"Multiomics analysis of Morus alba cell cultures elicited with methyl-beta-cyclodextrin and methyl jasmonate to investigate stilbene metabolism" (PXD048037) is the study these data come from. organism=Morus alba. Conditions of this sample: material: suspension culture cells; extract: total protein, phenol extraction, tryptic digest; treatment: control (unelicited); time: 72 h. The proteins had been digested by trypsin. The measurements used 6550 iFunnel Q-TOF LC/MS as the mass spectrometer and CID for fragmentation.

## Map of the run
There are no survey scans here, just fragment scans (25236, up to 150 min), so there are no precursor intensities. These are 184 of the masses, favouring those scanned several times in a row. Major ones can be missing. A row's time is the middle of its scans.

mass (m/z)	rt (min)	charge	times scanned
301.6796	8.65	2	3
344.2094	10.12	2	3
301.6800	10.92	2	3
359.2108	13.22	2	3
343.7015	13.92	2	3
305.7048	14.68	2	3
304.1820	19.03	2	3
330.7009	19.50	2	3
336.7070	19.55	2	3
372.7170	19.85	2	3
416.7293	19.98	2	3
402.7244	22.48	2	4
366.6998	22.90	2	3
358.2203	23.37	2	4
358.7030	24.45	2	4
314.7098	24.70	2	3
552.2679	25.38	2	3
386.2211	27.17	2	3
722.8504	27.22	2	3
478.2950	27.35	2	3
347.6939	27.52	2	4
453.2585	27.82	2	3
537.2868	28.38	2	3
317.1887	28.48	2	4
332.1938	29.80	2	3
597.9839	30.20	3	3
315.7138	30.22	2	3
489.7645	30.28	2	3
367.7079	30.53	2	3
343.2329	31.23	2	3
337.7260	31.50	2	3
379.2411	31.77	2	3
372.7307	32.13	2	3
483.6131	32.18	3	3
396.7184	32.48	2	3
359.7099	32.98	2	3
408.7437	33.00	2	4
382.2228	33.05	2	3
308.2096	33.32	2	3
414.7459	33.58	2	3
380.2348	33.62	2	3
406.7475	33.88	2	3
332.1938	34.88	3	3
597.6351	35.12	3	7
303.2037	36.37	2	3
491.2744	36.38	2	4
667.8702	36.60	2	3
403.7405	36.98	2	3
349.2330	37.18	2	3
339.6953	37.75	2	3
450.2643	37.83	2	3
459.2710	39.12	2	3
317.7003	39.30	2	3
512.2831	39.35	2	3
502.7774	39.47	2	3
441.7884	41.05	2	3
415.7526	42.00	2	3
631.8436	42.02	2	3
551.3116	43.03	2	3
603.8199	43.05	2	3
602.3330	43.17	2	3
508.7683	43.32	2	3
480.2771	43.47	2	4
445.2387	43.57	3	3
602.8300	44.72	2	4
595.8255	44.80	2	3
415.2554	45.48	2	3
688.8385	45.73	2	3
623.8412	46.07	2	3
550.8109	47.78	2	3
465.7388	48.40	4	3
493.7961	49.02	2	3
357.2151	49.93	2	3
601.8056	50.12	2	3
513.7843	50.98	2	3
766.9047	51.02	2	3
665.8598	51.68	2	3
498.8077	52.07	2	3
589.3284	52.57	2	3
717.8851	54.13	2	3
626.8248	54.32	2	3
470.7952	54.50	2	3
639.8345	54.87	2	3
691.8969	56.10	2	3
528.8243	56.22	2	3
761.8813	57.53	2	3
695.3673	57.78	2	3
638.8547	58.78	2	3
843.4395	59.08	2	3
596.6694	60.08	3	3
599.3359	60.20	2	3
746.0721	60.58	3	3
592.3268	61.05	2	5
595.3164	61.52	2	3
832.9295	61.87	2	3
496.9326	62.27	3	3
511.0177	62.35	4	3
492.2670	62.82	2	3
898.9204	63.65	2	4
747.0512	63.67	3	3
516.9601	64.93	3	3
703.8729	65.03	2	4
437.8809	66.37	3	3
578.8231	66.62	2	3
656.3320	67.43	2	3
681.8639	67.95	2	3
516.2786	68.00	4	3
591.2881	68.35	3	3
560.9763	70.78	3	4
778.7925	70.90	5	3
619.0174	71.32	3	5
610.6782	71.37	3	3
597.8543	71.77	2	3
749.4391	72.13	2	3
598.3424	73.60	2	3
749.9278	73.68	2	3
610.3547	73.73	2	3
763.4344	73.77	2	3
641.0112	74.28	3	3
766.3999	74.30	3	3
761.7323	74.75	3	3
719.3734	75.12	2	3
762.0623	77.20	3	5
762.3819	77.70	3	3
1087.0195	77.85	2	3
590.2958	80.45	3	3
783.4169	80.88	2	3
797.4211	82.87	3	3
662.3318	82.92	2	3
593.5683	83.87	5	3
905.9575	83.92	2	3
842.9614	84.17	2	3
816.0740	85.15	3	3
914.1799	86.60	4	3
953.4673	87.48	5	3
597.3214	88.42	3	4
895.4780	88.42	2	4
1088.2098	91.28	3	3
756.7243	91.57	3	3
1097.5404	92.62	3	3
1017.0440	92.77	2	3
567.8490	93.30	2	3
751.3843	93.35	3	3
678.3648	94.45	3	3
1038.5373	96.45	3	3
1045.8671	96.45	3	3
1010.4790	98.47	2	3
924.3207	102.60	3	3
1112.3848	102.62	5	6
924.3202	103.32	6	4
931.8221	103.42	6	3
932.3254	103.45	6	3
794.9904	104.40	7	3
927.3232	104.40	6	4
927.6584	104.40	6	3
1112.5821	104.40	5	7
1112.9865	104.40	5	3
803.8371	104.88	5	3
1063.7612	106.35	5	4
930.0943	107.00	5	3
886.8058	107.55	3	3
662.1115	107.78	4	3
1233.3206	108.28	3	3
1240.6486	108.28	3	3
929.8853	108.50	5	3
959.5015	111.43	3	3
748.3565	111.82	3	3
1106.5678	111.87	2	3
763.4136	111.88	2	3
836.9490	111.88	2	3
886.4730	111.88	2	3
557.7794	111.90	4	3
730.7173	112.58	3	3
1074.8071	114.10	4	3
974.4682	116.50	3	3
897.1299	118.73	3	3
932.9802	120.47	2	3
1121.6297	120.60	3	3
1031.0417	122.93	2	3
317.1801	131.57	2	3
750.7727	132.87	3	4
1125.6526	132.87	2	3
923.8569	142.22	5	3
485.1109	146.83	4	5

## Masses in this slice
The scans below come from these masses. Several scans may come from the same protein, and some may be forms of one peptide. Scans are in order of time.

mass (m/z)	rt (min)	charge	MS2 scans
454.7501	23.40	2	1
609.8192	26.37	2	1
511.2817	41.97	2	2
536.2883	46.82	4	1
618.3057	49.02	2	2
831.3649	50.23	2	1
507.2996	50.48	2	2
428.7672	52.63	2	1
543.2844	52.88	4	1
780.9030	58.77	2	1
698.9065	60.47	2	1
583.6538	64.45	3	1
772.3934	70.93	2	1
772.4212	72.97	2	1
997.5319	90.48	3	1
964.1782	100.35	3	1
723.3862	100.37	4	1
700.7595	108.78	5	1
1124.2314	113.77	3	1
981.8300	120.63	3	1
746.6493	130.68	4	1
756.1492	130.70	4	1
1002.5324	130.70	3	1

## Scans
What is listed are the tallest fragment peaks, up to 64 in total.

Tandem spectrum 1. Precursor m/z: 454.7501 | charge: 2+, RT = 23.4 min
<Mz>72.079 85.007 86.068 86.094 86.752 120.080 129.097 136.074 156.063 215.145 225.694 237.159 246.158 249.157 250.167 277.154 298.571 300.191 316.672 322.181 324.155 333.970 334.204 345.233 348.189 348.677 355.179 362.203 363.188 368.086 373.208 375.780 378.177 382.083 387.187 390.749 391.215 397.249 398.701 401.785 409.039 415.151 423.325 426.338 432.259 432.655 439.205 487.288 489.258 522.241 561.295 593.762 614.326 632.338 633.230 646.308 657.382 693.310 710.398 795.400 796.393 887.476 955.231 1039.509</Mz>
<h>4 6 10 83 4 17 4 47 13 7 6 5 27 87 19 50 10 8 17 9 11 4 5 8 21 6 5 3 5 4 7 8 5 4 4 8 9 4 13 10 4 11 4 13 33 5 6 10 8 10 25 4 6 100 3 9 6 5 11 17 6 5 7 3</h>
Peptide candidates:
- LYAESVAR - 90%
Source protein: Guanosine nucleotide diphosphate dissociation inhibitor (L484_020326, W9RN40, Morus notabilis)
Peak assignments:
ion	m/z
Imm-V	72.079
Imm-L/I	86.094
Imm-Y	136.074
y(2)	246.158
a(2)	249.157
b(2)	277.154
y(6)++	316.672
b(3)	348.189
int AESV	387.187
y(4)	432.259
y(5)	561.295
y(6)-H2O	614.326
y(6)	632.338
y(7)	795.400

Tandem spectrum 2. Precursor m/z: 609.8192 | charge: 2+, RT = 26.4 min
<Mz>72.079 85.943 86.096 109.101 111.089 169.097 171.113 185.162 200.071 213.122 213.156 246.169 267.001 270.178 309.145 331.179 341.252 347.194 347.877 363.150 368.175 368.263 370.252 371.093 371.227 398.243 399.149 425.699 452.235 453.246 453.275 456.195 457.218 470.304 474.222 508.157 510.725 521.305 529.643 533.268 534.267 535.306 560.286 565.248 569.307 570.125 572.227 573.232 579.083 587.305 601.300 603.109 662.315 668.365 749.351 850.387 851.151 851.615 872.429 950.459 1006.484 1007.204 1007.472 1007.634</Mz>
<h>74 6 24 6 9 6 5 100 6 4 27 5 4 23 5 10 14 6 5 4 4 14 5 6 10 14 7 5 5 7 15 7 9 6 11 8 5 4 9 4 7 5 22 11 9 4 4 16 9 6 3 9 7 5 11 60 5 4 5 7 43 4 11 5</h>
Peptide candidates:
- VIGVTSEGETAR - 99%
Source protein: Guanosine nucleotide diphosphate dissociation inhibitor (L484_020326, W9RN40, Morus notabilis)
Peak assignments:
ion	m/z
Imm-V	72.079
Imm-L/I	86.096
int IG	171.113
a(2)	185.162
b(2)	213.156
b(3)	270.178
int IGVT	371.227
y(8)++	425.699
b(5)	470.304
y(5)	533.268
y(11)++	560.286
precursor-NH3++	601.300
y(6)	662.315
b(7)-H2O	668.365
y(7)	749.351
y(8)	850.387
b(9)	872.429
y(10)	1006.484

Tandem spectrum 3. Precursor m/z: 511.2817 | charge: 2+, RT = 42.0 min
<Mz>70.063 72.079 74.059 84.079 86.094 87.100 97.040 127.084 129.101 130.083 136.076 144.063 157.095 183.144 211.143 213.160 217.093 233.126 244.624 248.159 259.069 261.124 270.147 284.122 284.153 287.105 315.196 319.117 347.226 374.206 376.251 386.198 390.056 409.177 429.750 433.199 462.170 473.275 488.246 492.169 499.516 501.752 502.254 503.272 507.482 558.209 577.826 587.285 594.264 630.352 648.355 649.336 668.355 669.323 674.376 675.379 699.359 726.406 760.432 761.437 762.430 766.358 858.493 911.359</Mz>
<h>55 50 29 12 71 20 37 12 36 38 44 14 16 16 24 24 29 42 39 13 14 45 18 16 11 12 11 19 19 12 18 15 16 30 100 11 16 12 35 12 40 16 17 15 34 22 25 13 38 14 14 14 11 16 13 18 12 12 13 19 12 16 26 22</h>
Peptide candidates:
- YPLVSDVTK - 99%
Source protein: thioredoxin-dependent peroxiredoxin (L484_018842, W9S0A5, Morus notabilis)
Peak assignments:
ion	m/z
Imm-P	70.063
Imm-V	72.079
Imm-T	74.059
Imm-L/I	86.094
y(1)-H2O	129.101
Imm-Y	136.076
a(2)	233.126
y(2)	248.159
b(2)	261.124
y(3)	347.226
b(3)	374.206
y(8)++	429.750
b(4)	473.275
y(6)-H2O	630.352
y(6)	648.355
y(7)	761.437
y(8)	858.493

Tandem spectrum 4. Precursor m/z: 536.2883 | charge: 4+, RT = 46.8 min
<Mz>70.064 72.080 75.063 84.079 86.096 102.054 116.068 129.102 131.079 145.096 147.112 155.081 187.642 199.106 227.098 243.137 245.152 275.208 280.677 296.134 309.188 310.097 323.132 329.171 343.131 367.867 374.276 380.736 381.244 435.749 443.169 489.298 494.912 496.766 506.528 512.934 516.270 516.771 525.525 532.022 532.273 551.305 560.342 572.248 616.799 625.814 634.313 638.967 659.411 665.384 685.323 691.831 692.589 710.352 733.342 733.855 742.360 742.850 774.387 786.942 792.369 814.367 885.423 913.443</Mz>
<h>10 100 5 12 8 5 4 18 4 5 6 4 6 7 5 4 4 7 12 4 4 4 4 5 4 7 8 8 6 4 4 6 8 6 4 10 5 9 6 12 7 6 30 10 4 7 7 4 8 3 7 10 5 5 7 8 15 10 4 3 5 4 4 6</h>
Peptide candidates:
- GTHFEIEVKPEDTVADVKK - 90%
Source protein: Ubiquitin receptor RAD23 (L484_008644, W9SB85, Morus notabilis)
Peak assignments:
ion	m/z
Imm-P	70.064
Imm-V	72.080
Imm-L/I	86.096
Imm-E	102.054
y(1)-H2O	129.102
a(2)	131.079
y(1)	147.112
y(3)++	187.642
y(4)++	245.152
y(2)	275.208
y(5)++	280.677
b(3)	296.134
y(10)+++	367.867
y(3)	374.276
y(7)++	380.736
y(4)	489.298
y(17)++++	496.766
precursor-NH3++++	532.022
precursor-NH3++++ isotope	532.273
y(5)	560.342
b(5)	572.248
b(11)-NH3++	625.814
b(11)++	634.313
y(6)	659.411
b(6)	685.323
b(12)++	691.831
b(13)-H2O++	733.342
b(13)-NH3++	733.855
b(13)++	742.360
b(7)	814.367
b(8)	913.443

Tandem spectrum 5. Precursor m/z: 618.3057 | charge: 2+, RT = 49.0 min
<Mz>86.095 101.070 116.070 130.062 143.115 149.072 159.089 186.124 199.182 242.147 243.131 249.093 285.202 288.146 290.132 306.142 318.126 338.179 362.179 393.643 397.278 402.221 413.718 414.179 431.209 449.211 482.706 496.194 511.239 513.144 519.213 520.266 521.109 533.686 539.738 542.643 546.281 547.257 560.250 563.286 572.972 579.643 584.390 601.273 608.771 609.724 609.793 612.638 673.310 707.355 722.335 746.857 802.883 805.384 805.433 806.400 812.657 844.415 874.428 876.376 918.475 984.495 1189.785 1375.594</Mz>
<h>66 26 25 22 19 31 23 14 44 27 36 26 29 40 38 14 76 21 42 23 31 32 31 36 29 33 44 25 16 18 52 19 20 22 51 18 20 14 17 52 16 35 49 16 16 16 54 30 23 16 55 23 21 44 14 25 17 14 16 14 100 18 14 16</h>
Peptide candidates:
- WMLQNPQYR - 95%
Source protein: Protein TIC 40, chloroplastic (L484_009630, W9R4M4, Morus notabilis)
Peak assignments:
ion	m/z
Imm-L/I	86.095
Imm-Q	101.070
Imm-W	159.089
a(2)	290.132
b(2)	318.126
y(2)	338.179
b(3)	431.209
y(3)-NH3	449.211
y(4)	563.286
precursor-NH3++	609.793
b(5)	673.310
y(6)	805.384
y(7)	918.475

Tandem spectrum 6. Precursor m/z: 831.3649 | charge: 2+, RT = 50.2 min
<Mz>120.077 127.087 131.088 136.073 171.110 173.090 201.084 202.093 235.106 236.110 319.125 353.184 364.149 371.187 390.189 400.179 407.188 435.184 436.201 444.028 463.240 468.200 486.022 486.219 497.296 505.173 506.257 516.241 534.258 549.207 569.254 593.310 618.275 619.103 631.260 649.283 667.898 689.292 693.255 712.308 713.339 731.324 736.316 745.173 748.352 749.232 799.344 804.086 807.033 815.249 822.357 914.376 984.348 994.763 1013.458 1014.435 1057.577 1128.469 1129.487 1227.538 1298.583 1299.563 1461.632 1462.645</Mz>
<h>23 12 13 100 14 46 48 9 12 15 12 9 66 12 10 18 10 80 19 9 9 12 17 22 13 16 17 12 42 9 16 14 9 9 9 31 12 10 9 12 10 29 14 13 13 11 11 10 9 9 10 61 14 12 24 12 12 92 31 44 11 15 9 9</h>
Peptide candidates:
- AEYAVDVDSFEDSSK - 99%
Source protein: DEAD-box ATP-dependent RNA helicase 53 (L484_017721, W9T057, Morus notabilis)
Peak assignments:
ion	m/z
Imm-Y	136.073
a(2)	173.090
b(2)	201.084
int YA	235.106
b(3)	364.149
y(7)++	400.179
b(4)	435.184
y(4)	436.201
b(5)-H2O	516.241
b(5)	534.258
b(6)-H2O	631.260
b(6)	649.283
y(6)	712.308
y(13)++	731.324
b(7)	748.352
y(7)	799.344
precursor-H2O++	822.357
y(8)	914.376
y(9)	1013.458
y(10)	1128.469
y(11)	1227.538
y(12)	1298.583
y(13)	1461.632
y(13) isotope	1462.645

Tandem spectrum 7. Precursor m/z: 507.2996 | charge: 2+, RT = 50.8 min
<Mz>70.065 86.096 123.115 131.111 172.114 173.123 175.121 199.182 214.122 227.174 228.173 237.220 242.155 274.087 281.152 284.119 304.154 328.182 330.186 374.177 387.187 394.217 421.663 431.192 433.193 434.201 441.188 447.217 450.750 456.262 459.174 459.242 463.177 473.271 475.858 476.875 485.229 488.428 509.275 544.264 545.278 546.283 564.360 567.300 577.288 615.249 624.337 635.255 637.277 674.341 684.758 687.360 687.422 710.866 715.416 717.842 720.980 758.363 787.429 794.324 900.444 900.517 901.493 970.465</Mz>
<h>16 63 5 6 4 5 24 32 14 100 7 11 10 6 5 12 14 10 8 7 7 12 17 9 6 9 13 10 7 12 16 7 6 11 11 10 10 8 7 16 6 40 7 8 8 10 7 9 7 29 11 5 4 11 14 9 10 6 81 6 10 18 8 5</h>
Peptide candidates:
- ILLQIEER - 90%
Source protein: Nuclear pore complex protein NUP58 (L484_020279, W9R2Y6, Morus notabilis)
Peak assignments:
ion	m/z
Imm-L/I	86.096
y(1)	175.121
a(2)	199.182
b(2)	227.174
y(2)	304.154
y(6)++	394.217
y(7)++	450.750
y(4)	546.283
y(5)	674.341
y(6)	787.429
y(7)	900.517

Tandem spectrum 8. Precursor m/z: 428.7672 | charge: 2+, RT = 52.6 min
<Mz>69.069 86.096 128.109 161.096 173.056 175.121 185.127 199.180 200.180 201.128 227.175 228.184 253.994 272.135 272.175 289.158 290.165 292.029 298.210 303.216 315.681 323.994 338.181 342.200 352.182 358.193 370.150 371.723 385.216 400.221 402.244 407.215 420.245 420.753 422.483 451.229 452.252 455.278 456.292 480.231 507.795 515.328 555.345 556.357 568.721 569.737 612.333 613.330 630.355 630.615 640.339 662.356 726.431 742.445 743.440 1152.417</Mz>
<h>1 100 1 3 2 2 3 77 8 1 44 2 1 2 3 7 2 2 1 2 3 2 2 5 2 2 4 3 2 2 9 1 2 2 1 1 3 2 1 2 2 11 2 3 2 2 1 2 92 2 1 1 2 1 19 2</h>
Peptide candidates:
- IIDLLNR - 98%
Source protein: DEAD-box ATP-dependent RNA helicase 53 (L484_017721, W9T057, Morus notabilis)
Peak assignments:
ion	m/z
Imm-L/I	86.096
y(1)	175.121
a(2)	199.180
b(2)	227.175
y(2)-NH3	272.135
y(2)	289.158
y(5)++	315.681
b(3)	342.200
y(3)-NH3	385.216
y(3)	402.244
precursor-NH3++	420.245
b(4)	455.278
y(4)	515.328
y(5)-NH3	613.330
y(5)	630.355
y(6)	743.440

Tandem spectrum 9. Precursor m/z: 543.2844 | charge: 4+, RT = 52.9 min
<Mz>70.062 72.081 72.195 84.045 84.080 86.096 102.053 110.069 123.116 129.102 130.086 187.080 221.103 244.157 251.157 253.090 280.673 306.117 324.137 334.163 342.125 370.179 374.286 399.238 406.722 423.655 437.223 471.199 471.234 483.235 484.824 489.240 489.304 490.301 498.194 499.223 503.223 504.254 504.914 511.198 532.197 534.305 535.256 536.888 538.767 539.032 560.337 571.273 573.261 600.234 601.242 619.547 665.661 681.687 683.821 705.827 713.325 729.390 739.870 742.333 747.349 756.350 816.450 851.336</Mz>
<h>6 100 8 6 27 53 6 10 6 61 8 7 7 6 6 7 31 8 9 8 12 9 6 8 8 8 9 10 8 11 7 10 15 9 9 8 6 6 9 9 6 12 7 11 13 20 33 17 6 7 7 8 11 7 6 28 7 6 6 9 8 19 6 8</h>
Peptide candidates:
- (+27.99)-GTHFEIEVKPEDTVADVKK - 35%
Source protein: Ubiquitin receptor RAD23 (L484_008644, W9SB85, Morus notabilis), if the peptide is right
Peak assignments:
ion	m/z
Imm-P	70.062
Imm-V	72.081
Imm-E-H2O	84.045
Imm-K-NH3	84.080
Imm-L/I	86.096
Imm-E	102.053
Imm-H	110.069
y(1)-H2O	129.102
y(1)-NH3	130.086
y(5)++	280.673
b(3)-H2O	306.117
b(4)	471.199
y(4)	489.304
precursor-NH3++++	539.032
y(5)	560.337
b(5)	600.234
b(12)++	705.827
b(6)	713.325
y(13)++	729.390
b(13)-H2O++	747.349
b(13)++	756.350

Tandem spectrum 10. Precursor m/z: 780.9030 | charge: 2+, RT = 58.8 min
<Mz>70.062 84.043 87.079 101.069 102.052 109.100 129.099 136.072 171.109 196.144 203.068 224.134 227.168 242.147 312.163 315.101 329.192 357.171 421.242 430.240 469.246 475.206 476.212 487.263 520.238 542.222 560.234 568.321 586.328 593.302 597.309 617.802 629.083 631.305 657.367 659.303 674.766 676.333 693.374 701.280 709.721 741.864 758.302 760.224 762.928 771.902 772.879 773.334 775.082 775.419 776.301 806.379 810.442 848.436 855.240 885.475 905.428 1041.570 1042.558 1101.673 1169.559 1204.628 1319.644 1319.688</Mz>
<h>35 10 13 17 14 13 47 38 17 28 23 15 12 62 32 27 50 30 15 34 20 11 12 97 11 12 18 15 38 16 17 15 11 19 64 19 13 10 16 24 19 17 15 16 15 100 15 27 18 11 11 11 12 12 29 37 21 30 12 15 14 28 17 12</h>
Peptide candidates:
- QLDYGVDIAVGTPGR - 99%
Source protein: DEAD-box ATP-dependent RNA helicase 53 (L484_017721, W9T057, Morus notabilis)
Peak assignments:
ion	m/z
Imm-P	70.062
a(1)	101.069
b(2)	242.147
y(3)-NH3	312.163
y(3)	329.192
b(3)	357.171
y(4)	430.240
y(5)-H2O	469.246
y(5)	487.263
b(4)	520.238
b(5)-NH3	560.234
y(6)-H2O	568.321
y(6)	586.328
y(7)	657.367
b(6)-NH3	659.303
b(6)	676.333
precursor-H2O++	771.902
b(7)-H2O	773.334
y(9)	885.475
y(11)	1041.570
y(12)	1204.628
y(13)	1319.644

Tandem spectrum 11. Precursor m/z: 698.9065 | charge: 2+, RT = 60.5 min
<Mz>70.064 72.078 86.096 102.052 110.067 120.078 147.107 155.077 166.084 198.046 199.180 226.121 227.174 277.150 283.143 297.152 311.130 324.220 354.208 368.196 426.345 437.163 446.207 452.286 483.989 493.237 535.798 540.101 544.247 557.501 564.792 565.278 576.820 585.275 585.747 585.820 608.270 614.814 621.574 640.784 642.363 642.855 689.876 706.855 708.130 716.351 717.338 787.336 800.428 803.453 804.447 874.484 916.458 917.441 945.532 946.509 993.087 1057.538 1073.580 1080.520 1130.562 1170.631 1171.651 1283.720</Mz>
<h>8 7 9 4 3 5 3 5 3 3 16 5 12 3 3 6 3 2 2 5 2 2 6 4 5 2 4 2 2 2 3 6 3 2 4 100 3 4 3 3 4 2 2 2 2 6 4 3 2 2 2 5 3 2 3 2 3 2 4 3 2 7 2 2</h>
Peptide candidates:
- ILPGAAATEIELAK - 90%
Source protein: CCT-theta (L484_025149, W9RAQ1, Morus notabilis)
Peak assignments:
ion	m/z
Imm-P	70.064
Imm-L/I	86.096
a(2)	199.180
b(2)	227.174
b(5)	452.286
y(12)-H2O++	576.820
y(12)++	585.820
y(13)++	642.363
y(7)	803.453
y(8)	874.484
y(9)	945.532
y(11)	1073.580
y(12)	1170.631
y(13)	1283.720

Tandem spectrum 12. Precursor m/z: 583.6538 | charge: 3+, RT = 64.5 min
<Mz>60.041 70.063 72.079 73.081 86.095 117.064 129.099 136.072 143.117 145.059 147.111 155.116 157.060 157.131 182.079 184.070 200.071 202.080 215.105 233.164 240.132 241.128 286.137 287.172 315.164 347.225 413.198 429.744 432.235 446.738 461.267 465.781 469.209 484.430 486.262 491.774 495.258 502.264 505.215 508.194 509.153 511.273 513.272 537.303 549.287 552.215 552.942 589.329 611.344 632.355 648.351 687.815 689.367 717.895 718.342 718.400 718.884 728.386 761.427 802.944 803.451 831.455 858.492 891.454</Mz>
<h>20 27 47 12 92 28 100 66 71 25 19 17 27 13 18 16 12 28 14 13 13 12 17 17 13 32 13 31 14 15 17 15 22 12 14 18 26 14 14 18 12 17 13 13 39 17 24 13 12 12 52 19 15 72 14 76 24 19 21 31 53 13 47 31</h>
Against scan 3, this peptide measures about 727.39 Da heavier. Recurring here: scan 3's y(3), y(6), y(7), y(8) and y(8)++.
Peptide candidates:
- SGGLGDLKYPLVSDVTK - 99%
Source protein: thioredoxin-dependent peroxiredoxin (L484_018842, W9S0A5, Morus notabilis)
Peak assignments:
ion	m/z
Imm-P	70.063
Imm-V	72.079
Imm-L/I	86.095
a(2)	117.064
Imm-Y	136.072
b(2)	145.059
y(1)	147.111
b(3)-H2O	184.070
b(3)	202.080
int LGD	286.137
b(4)	315.164
y(3)	347.225
y(8)++	429.744
b(6)-H2O	469.209
y(9)-H2O++	502.264
y(9)++	511.273
y(5)	549.287
y(6)	648.351
y(12)++	689.367
y(13)++	717.895
y(13)++ isotope	718.400
b(8)	728.386
y(7)	761.427
y(15)++	802.944
y(15)++ isotope	803.451
y(16)++	831.455
y(8)	858.492
b(9)	891.454

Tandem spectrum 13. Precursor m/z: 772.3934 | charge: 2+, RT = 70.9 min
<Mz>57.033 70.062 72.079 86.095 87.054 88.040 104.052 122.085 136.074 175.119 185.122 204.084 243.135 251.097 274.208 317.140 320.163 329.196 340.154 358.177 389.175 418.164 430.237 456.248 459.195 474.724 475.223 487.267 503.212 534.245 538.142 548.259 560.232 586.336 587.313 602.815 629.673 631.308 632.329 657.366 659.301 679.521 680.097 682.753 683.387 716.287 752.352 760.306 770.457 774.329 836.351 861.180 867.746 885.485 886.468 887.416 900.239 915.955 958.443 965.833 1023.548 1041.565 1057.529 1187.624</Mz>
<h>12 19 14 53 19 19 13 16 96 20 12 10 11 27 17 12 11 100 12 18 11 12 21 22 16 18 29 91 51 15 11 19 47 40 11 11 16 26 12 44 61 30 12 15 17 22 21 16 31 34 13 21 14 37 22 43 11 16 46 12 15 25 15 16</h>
Relative to scan 10, the neutral mass is about 17.02 Da lighter. Recurring here: scan 10's y(3), y(4), y(5), y(6), y(7), y(9) and y(11). Shifted by that mass: that scan's b(3) to 340.154, b(4) to 503.212, b(6) to 659.301.
Peptide candidates:
- (-17.03)-QLDYGVDIAVGTPGR - 99%
Source protein: DEAD-box ATP-dependent RNA helicase 53 (L484_017721, W9T057, Morus notabilis)
Peak assignments:
ion	m/z
Imm-V	72.079
Imm-L/I	86.095
Imm-D	88.040
Imm-Y	136.074
y(1)	175.119
y(3)	329.196
b(3)	340.154
y(4)	430.237
y(5)	487.267
b(4)	503.212
b(5)	560.232
y(6)	586.336
y(12)++	602.815
a(6)	631.308
y(7)	657.366
b(6)	659.301
y(8)	770.457
b(7)	774.329
y(9)	885.485
b(8)	887.416
b(9)	958.443
y(11)-H2O	1023.548
y(11)	1041.565
b(10)	1057.529
y(12)-NH3	1187.624

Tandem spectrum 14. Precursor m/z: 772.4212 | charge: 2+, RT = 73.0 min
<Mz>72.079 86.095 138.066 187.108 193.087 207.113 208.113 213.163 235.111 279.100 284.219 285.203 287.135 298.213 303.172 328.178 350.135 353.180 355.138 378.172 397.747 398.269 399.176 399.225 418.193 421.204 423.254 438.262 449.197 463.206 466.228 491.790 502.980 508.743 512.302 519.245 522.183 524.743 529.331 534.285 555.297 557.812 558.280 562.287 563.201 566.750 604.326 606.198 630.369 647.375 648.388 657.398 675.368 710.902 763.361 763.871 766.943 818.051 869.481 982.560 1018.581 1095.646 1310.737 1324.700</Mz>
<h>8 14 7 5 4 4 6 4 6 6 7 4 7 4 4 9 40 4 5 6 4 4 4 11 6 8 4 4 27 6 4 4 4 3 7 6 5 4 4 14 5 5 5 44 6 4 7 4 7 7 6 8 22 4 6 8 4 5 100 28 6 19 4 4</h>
Peptide candidates:
- AYDVLIPDQGIALR - 90%
Source protein: thioredoxin-dependent peroxiredoxin (L484_018842, W9S0A5, Morus notabilis)
Peak assignments:
ion	m/z
Imm-V	72.079
Imm-L/I	86.095
a(2)	207.113
b(2)	235.111
int IAL	298.213
b(3)	350.135
a(4)	421.204
b(4)	449.197
y(9)++	491.790
b(5)	562.287
a(6)	647.375
y(6)	657.398
b(6)	675.368
y(8)	869.481
y(9)	982.560
y(10)	1095.646

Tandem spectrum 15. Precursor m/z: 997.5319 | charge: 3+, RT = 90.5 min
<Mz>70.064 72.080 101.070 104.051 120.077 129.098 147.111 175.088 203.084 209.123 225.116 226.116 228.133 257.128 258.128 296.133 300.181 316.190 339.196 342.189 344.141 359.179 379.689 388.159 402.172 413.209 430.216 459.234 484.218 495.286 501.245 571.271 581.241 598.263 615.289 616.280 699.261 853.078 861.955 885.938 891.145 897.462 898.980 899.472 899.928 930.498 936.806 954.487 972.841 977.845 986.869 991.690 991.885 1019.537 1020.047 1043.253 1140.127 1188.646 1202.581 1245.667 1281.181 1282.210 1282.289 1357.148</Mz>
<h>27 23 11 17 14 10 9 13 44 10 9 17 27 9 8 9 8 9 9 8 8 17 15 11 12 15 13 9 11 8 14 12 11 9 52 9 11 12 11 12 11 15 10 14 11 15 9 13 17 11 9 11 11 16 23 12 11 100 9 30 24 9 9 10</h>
Peptide candidates:
- AMVQANPQILQPMLQE(+14.02)LGKQNPQLMR - 20%
- AMVQANPQILQPMLQELGK(+14.02)QNPQLMR - 10%
Localization is not certain.
Source protein: Ubiquitin receptor RAD23 (L484_008644, W9SB85, Morus notabilis), if the peptide is right
Peak assignments under the best match:
ion	m/z
Imm-P	70.064
Imm-V	72.080
Imm-Q	101.070
Imm-M	104.051
a(2)	175.088
b(2)	203.084
int PQ	226.116
int VQ	228.133
b(4)	430.216
b(5)-NH3	484.218
b(5)	501.245
b(6)-NH3	598.263
b(6)	615.289
y(15)++	898.980
y(16)-NH3++	954.487
y(17)++	1019.537
y(17)++ isotope	1020.047
y(19)++	1140.127
y(20)++	1188.646
y(21)++	1245.667
y(22)++	1281.181

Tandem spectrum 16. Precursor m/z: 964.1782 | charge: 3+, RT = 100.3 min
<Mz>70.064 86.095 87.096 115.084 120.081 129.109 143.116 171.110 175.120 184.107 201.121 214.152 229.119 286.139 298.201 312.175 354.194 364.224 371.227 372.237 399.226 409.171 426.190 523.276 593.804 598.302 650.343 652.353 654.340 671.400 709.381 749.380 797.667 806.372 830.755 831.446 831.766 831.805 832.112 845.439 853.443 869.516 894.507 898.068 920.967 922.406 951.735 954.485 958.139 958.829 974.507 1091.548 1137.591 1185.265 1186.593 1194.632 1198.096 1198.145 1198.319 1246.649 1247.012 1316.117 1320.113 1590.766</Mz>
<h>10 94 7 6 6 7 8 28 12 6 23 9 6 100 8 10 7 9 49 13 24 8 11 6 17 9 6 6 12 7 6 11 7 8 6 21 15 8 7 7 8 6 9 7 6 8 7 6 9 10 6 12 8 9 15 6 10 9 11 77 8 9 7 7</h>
Peptide candidates:
- GLDIPNVDLIIHYELPNSSEIFVHR - 90%
Source protein: DEAD-box ATP-dependent RNA helicase 53 (L484_017721, W9T057, Morus notabilis)
Peak assignments:
ion	m/z
Imm-P	70.064
Imm-L/I	86.095
Imm-F	120.081
a(2)	143.116
b(2)	171.110
y(1)	175.120
int LD-CO	201.121
int LD	229.119
b(3)	286.139
y(2)	312.175
a(4)	371.227
b(4)	399.226
y(5)	671.400
b(7)	709.381
y(15)++	920.967
y(8)	974.507
y(18)++	1091.548
y(20)++	1198.145
y(21)++	1246.649
y(13)	1590.766

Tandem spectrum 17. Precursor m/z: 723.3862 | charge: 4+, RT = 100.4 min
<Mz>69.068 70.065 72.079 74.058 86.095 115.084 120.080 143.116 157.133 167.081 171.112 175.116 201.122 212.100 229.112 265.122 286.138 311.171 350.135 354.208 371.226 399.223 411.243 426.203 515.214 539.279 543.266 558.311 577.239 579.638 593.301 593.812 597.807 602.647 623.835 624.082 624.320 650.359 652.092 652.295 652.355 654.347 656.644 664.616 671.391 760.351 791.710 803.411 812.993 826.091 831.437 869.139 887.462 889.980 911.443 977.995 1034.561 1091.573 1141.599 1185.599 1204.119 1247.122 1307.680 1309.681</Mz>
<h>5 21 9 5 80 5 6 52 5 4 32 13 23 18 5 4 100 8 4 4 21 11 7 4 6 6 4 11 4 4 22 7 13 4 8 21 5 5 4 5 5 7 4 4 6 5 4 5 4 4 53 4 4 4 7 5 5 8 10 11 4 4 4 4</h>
The same neutral mass as scan 16, at another charge and at about the same time. Recurring here: scan 16's b(2), b(3), b(4), y(1) and y(5).
Peptide candidates:
- GLDIPNVDLIIHYELPNSSEIFVHR - 90%
Source protein: DEAD-box ATP-dependent RNA helicase 53 (L484_017721, W9T057, Morus notabilis)
Peak assignments:
ion	m/z
Imm-P	70.065
Imm-V	72.079
Imm-L/I	86.095
Imm-F	120.080
a(2)	143.116
b(2)	171.112
y(1)	175.116
int PN	212.100
b(3)	286.138
int PNV	311.171
a(4)	371.226
b(4)	399.223
y(3)	411.243
int PNVDL	539.279
y(4)	558.311
y(10)++	593.301
y(22)++++	652.092
y(5)	671.391
y(21)+++	831.437
y(22)+++	869.139
y(7)	887.462
y(18)++	1091.573
y(10)	1185.599

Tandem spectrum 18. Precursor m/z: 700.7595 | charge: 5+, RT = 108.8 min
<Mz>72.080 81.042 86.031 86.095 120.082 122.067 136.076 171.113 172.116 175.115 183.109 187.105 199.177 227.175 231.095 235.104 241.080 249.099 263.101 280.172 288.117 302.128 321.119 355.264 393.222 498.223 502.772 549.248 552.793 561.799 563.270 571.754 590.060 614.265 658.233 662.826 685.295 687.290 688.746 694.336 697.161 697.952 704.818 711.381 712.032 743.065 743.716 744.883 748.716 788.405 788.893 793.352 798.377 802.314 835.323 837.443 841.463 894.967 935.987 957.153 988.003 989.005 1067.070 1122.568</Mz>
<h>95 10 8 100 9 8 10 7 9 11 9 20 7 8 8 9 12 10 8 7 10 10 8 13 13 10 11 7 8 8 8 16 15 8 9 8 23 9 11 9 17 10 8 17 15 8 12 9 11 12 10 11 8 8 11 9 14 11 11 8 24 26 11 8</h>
Peptide candidates:
- HEEFAALNTEILGVSVDSVFSHLAWVQTDRK with an M+1 precursor - 35%
Source protein: thioredoxin-dependent peroxiredoxin (L484_018842, W9S0A5, Morus notabilis), if the peptide is right
Peak assignments:
ion	m/z
Imm-V	72.080
Imm-L/I	86.095
Imm-F	120.082
int LG	171.113
int IL	227.175
b(2)-H2O	249.099
b(10)++	571.754
b(5)	614.265
b(6)	685.295
precursor-NH3^5	697.161
y(20)+++	748.716
b(7)	798.377
y(14)++	837.443
y(15)++	894.967
y(16)-NH3++	935.987
y(17)++	988.003

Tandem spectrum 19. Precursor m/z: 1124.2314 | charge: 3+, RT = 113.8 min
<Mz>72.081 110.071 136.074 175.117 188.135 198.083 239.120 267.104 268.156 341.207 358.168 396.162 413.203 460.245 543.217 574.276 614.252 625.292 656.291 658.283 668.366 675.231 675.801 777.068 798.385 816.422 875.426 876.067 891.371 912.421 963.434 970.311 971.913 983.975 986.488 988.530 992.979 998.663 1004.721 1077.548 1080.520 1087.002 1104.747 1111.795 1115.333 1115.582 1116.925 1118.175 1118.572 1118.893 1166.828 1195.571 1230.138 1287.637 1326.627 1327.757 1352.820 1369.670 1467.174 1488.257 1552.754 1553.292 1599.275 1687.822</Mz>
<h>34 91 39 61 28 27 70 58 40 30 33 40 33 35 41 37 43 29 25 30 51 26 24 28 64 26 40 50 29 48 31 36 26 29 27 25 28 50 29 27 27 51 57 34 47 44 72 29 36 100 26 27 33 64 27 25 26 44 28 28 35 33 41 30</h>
Peptide candidates:
- HEEFAALNTEILGVSVDSVFSHLAWVQTDR - 90%
Source protein: thioredoxin-dependent peroxiredoxin (L484_018842, W9S0A5, Morus notabilis)
Peak assignments:
ion	m/z
Imm-V	72.081
Imm-H	110.071
y(1)	175.117
b(2)	267.104
b(4)	543.217
b(5)	614.252
b(7)	798.385
y(7)	875.426
b(8)	912.421
y(8)	988.530
y(18)-H2O++	992.979
precursor-NH3+++	1118.572
y(10)-NH3	1195.571
y(22)++	1230.138
y(27)++	1488.257
y(28)++	1552.754

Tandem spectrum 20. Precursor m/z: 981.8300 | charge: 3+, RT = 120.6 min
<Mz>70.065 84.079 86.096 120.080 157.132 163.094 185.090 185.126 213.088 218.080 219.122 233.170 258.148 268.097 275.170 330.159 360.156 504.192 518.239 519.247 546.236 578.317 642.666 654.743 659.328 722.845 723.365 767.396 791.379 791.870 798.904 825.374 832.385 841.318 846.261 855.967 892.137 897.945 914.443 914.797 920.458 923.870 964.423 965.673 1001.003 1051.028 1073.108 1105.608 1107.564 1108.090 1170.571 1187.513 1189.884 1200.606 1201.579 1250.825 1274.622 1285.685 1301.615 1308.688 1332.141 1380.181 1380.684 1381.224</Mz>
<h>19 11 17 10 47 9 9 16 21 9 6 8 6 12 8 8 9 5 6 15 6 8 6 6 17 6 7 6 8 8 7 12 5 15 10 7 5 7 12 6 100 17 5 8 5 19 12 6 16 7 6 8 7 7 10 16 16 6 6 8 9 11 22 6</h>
Peptide candidates:
- AIPDFWLTAFLSHPALSELLSDEDQK - 90%
Source protein: Protein SET (L484_015928, W9RA90, Morus notabilis)
Peak assignments:
ion	m/z
Imm-P	70.065
Imm-L/I	86.096
Imm-F	120.080
a(2)	157.132
b(2)	185.126
y(2)-NH3	258.148
y(2)	275.170
int PDF	360.156
y(4)	519.247
int PDFW	546.236
y(14)++	791.379
b(14)++	798.904
y(24)+++	920.458
y(19)++	1051.028
y(20)++	1107.564
y(21)++	1200.606
y(24)++	1380.181
y(24)++ isotope	1380.684

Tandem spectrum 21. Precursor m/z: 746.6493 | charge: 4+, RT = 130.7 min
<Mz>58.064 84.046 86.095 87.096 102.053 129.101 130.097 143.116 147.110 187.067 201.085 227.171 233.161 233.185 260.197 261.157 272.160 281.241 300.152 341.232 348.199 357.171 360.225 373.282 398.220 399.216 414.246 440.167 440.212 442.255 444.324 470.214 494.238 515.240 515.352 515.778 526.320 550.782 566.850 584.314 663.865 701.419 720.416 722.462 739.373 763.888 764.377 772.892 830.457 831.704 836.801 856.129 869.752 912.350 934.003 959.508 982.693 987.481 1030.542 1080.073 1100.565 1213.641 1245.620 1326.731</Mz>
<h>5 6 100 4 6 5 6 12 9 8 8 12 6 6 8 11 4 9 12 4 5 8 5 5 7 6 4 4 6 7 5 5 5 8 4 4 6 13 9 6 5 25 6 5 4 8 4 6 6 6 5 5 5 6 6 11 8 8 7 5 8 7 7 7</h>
Peptide candidates:
- FLVDPQTEGIILIGEIGGTAEEDAAALIK - 99%
Source protein: Succinyl-CoA ligase [ADP-forming] subunit alpha-1 (L484_007391, W9QCM0, Morus notabilis)
Peak assignments:
ion	m/z
Imm-E-H2O	84.046
Imm-L/I	86.095
Imm-E	102.053
y(1)-H2O	129.101
y(1)	147.110
int AE	201.085
a(2)	233.161
y(2)	260.197
b(2)	261.157
b(3)	360.225
y(3)	373.282
int VDPQ	440.212
y(4)	444.324
y(5)	515.352
y(10)++	515.778
y(7)	701.419
y(16)-H2O++	763.888
y(16)-NH3++	764.377
y(16)++	772.892
y(8)	830.457
y(19)-NH3++	934.003
y(9)	959.508
b(9)	987.481
y(10)	1030.542
b(10)	1100.565
b(11)	1213.641
y(13)	1245.620
b(12)	1326.731

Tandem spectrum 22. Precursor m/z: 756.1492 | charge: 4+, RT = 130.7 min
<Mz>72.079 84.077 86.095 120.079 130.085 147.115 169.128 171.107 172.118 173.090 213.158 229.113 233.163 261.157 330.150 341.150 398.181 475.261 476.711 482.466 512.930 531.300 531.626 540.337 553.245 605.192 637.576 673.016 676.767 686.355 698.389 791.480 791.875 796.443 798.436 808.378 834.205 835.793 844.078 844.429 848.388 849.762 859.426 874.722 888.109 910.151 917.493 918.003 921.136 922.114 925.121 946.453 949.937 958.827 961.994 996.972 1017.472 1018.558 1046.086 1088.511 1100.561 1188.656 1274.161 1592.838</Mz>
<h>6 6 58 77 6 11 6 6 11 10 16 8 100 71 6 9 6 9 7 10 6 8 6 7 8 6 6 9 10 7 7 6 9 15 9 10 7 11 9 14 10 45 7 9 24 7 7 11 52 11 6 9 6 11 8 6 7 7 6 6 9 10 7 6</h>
Peptide candidates: unidentified

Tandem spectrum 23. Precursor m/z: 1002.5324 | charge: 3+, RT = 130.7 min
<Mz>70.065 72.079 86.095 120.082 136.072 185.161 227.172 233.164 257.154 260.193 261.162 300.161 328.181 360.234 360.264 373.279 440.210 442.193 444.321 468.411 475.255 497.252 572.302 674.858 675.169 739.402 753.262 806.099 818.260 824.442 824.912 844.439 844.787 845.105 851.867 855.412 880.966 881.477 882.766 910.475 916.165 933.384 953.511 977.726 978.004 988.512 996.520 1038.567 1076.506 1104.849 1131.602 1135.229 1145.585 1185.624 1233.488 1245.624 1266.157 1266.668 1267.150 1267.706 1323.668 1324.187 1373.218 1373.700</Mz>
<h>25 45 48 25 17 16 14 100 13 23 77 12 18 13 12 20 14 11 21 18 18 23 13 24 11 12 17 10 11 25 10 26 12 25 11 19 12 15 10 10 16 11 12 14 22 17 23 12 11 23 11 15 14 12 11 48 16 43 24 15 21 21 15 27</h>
Peptide candidates:
- FLVDPQTEGIILIGEIGGTAEEDAAALIK and a sodium ion in place of a proton (+21.982 Da), position not fixed by the fragments - 40%
Source protein: Succinyl-CoA ligase [ADP-forming] subunit alpha-1 (L484_007391, W9QCM0, Morus notabilis), if the peptide is right
Peak assignments:
ion	m/z
Imm-P	70.065
Imm-V	72.079
Imm-L/I	86.095
Imm-F	120.082
a(2)	233.164
y(2)	260.193
b(2)	261.162
b(3)	360.234
y(3)	373.279
int DPQT	442.193
y(4)	444.321
b(4)	475.255
b(5)	572.302
y(19)++	953.511
precursor-H2O+++	996.520
y(21)++	1038.567
y(11)	1131.602
y(13)	1245.624
y(25)++	1266.157
y(25)++ isotope	1266.668
y(26)++	1323.668
y(27)++	1373.218

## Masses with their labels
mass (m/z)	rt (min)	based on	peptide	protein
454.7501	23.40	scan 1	LYAESVAR	Guanosine nucleotide diphosphate dissociation inhibitor (W9RN40)
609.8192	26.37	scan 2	VIGVTSEGETAR	Guanosine nucleotide diphosphate dissociation inhibitor (W9RN40)
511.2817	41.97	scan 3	YPLVSDVTK	thioredoxin-dependent peroxiredoxin (W9S0A5)
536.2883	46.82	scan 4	GTHFEIEVKPEDTVADVKK	Ubiquitin receptor RAD23 (W9SB85)
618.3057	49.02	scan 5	WMLQNPQYR	Protein TIC 40, chloroplastic (W9R4M4)
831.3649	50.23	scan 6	AEYAVDVDSFEDSSK	DEAD-box ATP-dependent RNA helicase 53 (W9T057)
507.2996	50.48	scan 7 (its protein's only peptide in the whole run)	ILLQIEER	Nuclear pore complex protein NUP58 (W9R2Y6) (rests on one peptide)
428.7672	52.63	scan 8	IIDLLNR	DEAD-box ATP-dependent RNA helicase 53 (W9T057)
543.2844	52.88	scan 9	(+27.99)-GTHFEIEVKPEDTVADVKK (only a guess)	Ubiquitin receptor RAD23 (W9SB85), if the peptide is right
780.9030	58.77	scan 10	QLDYGVDIAVGTPGR	DEAD-box ATP-dependent RNA helicase 53 (W9T057)
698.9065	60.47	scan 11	ILPGAAATEIELAK	CCT-theta (W9RAQ1)
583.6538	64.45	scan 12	SGGLGDLKYPLVSDVTK	thioredoxin-dependent peroxiredoxin (W9S0A5)
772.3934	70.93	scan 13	(-17.03)-QLDYGVDIAVGTPGR	DEAD-box ATP-dependent RNA helicase 53 (W9T057)
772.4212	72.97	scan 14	AYDVLIPDQGIALR	thioredoxin-dependent peroxiredoxin (W9S0A5)
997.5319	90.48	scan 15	AMVQANPQILQPMLQE(+14.02)LGKQNPQLMR (only a guess)	Ubiquitin receptor RAD23 (W9SB85), if the peptide is right
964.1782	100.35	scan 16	GLDIPNVDLIIHYELPNSSEIFVHR	DEAD-box ATP-dependent RNA helicase 53 (W9T057)
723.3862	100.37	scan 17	GLDIPNVDLIIHYELPNSSEIFVHR	DEAD-box ATP-dependent RNA helicase 53 (W9T057)
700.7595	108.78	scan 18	HEEFAALNTEILGVSVDSVFSHLAWVQTDRK with an M+1 precursor (only a guess)	thioredoxin-dependent peroxiredoxin (W9S0A5), if the peptide is right
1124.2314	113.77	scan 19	HEEFAALNTEILGVSVDSVFSHLAWVQTDR	thioredoxin-dependent peroxiredoxin (W9S0A5)
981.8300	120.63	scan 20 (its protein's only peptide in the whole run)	AIPDFWLTAFLSHPALSELLSDEDQK	Protein SET (W9RA90) (rests on one peptide)
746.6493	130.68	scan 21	FLVDPQTEGIILIGEIGGTAEEDAAALIK	Succinyl-CoA ligase [ADP-forming] subunit alpha-1 (W9QCM0)
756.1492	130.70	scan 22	not assigned	-
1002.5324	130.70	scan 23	FLVDPQTEGIILIGEIGGTAEEDAAALIK and a sodium ion in place of a proton (+21.982 Da), position not fixed by the fragments (only a guess)	Succinyl-CoA ligase [ADP-forming] subunit alpha-1 (W9QCM0), if the peptide is right

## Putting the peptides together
- Scans 1 and 2: 2 peptides of Guanosine nucleotide diphosphate dissociation inhibitor (L484_020326, W9RN40, Morus notabilis). These scans cover residues 218-225 and 274-285 of its 452 residues.
- Scans 3, 12, 14 and 19: 4 peptides of thioredoxin-dependent peroxiredoxin (L484_018842, W9S0A5, Morus notabilis). These scans cover residues 127-156, 158-174 and 179-192 of its 263 residues. Scan 18 may belong here too.
- Scans 6, 8, 10, 13, 16 and 17: 4 peptides of DEAD-box ATP-dependent RNA helicase 53 (L484_017721, W9T057, Morus notabilis). These scans cover residues 80-94, 220-241 and 409-433 of its 702 residues.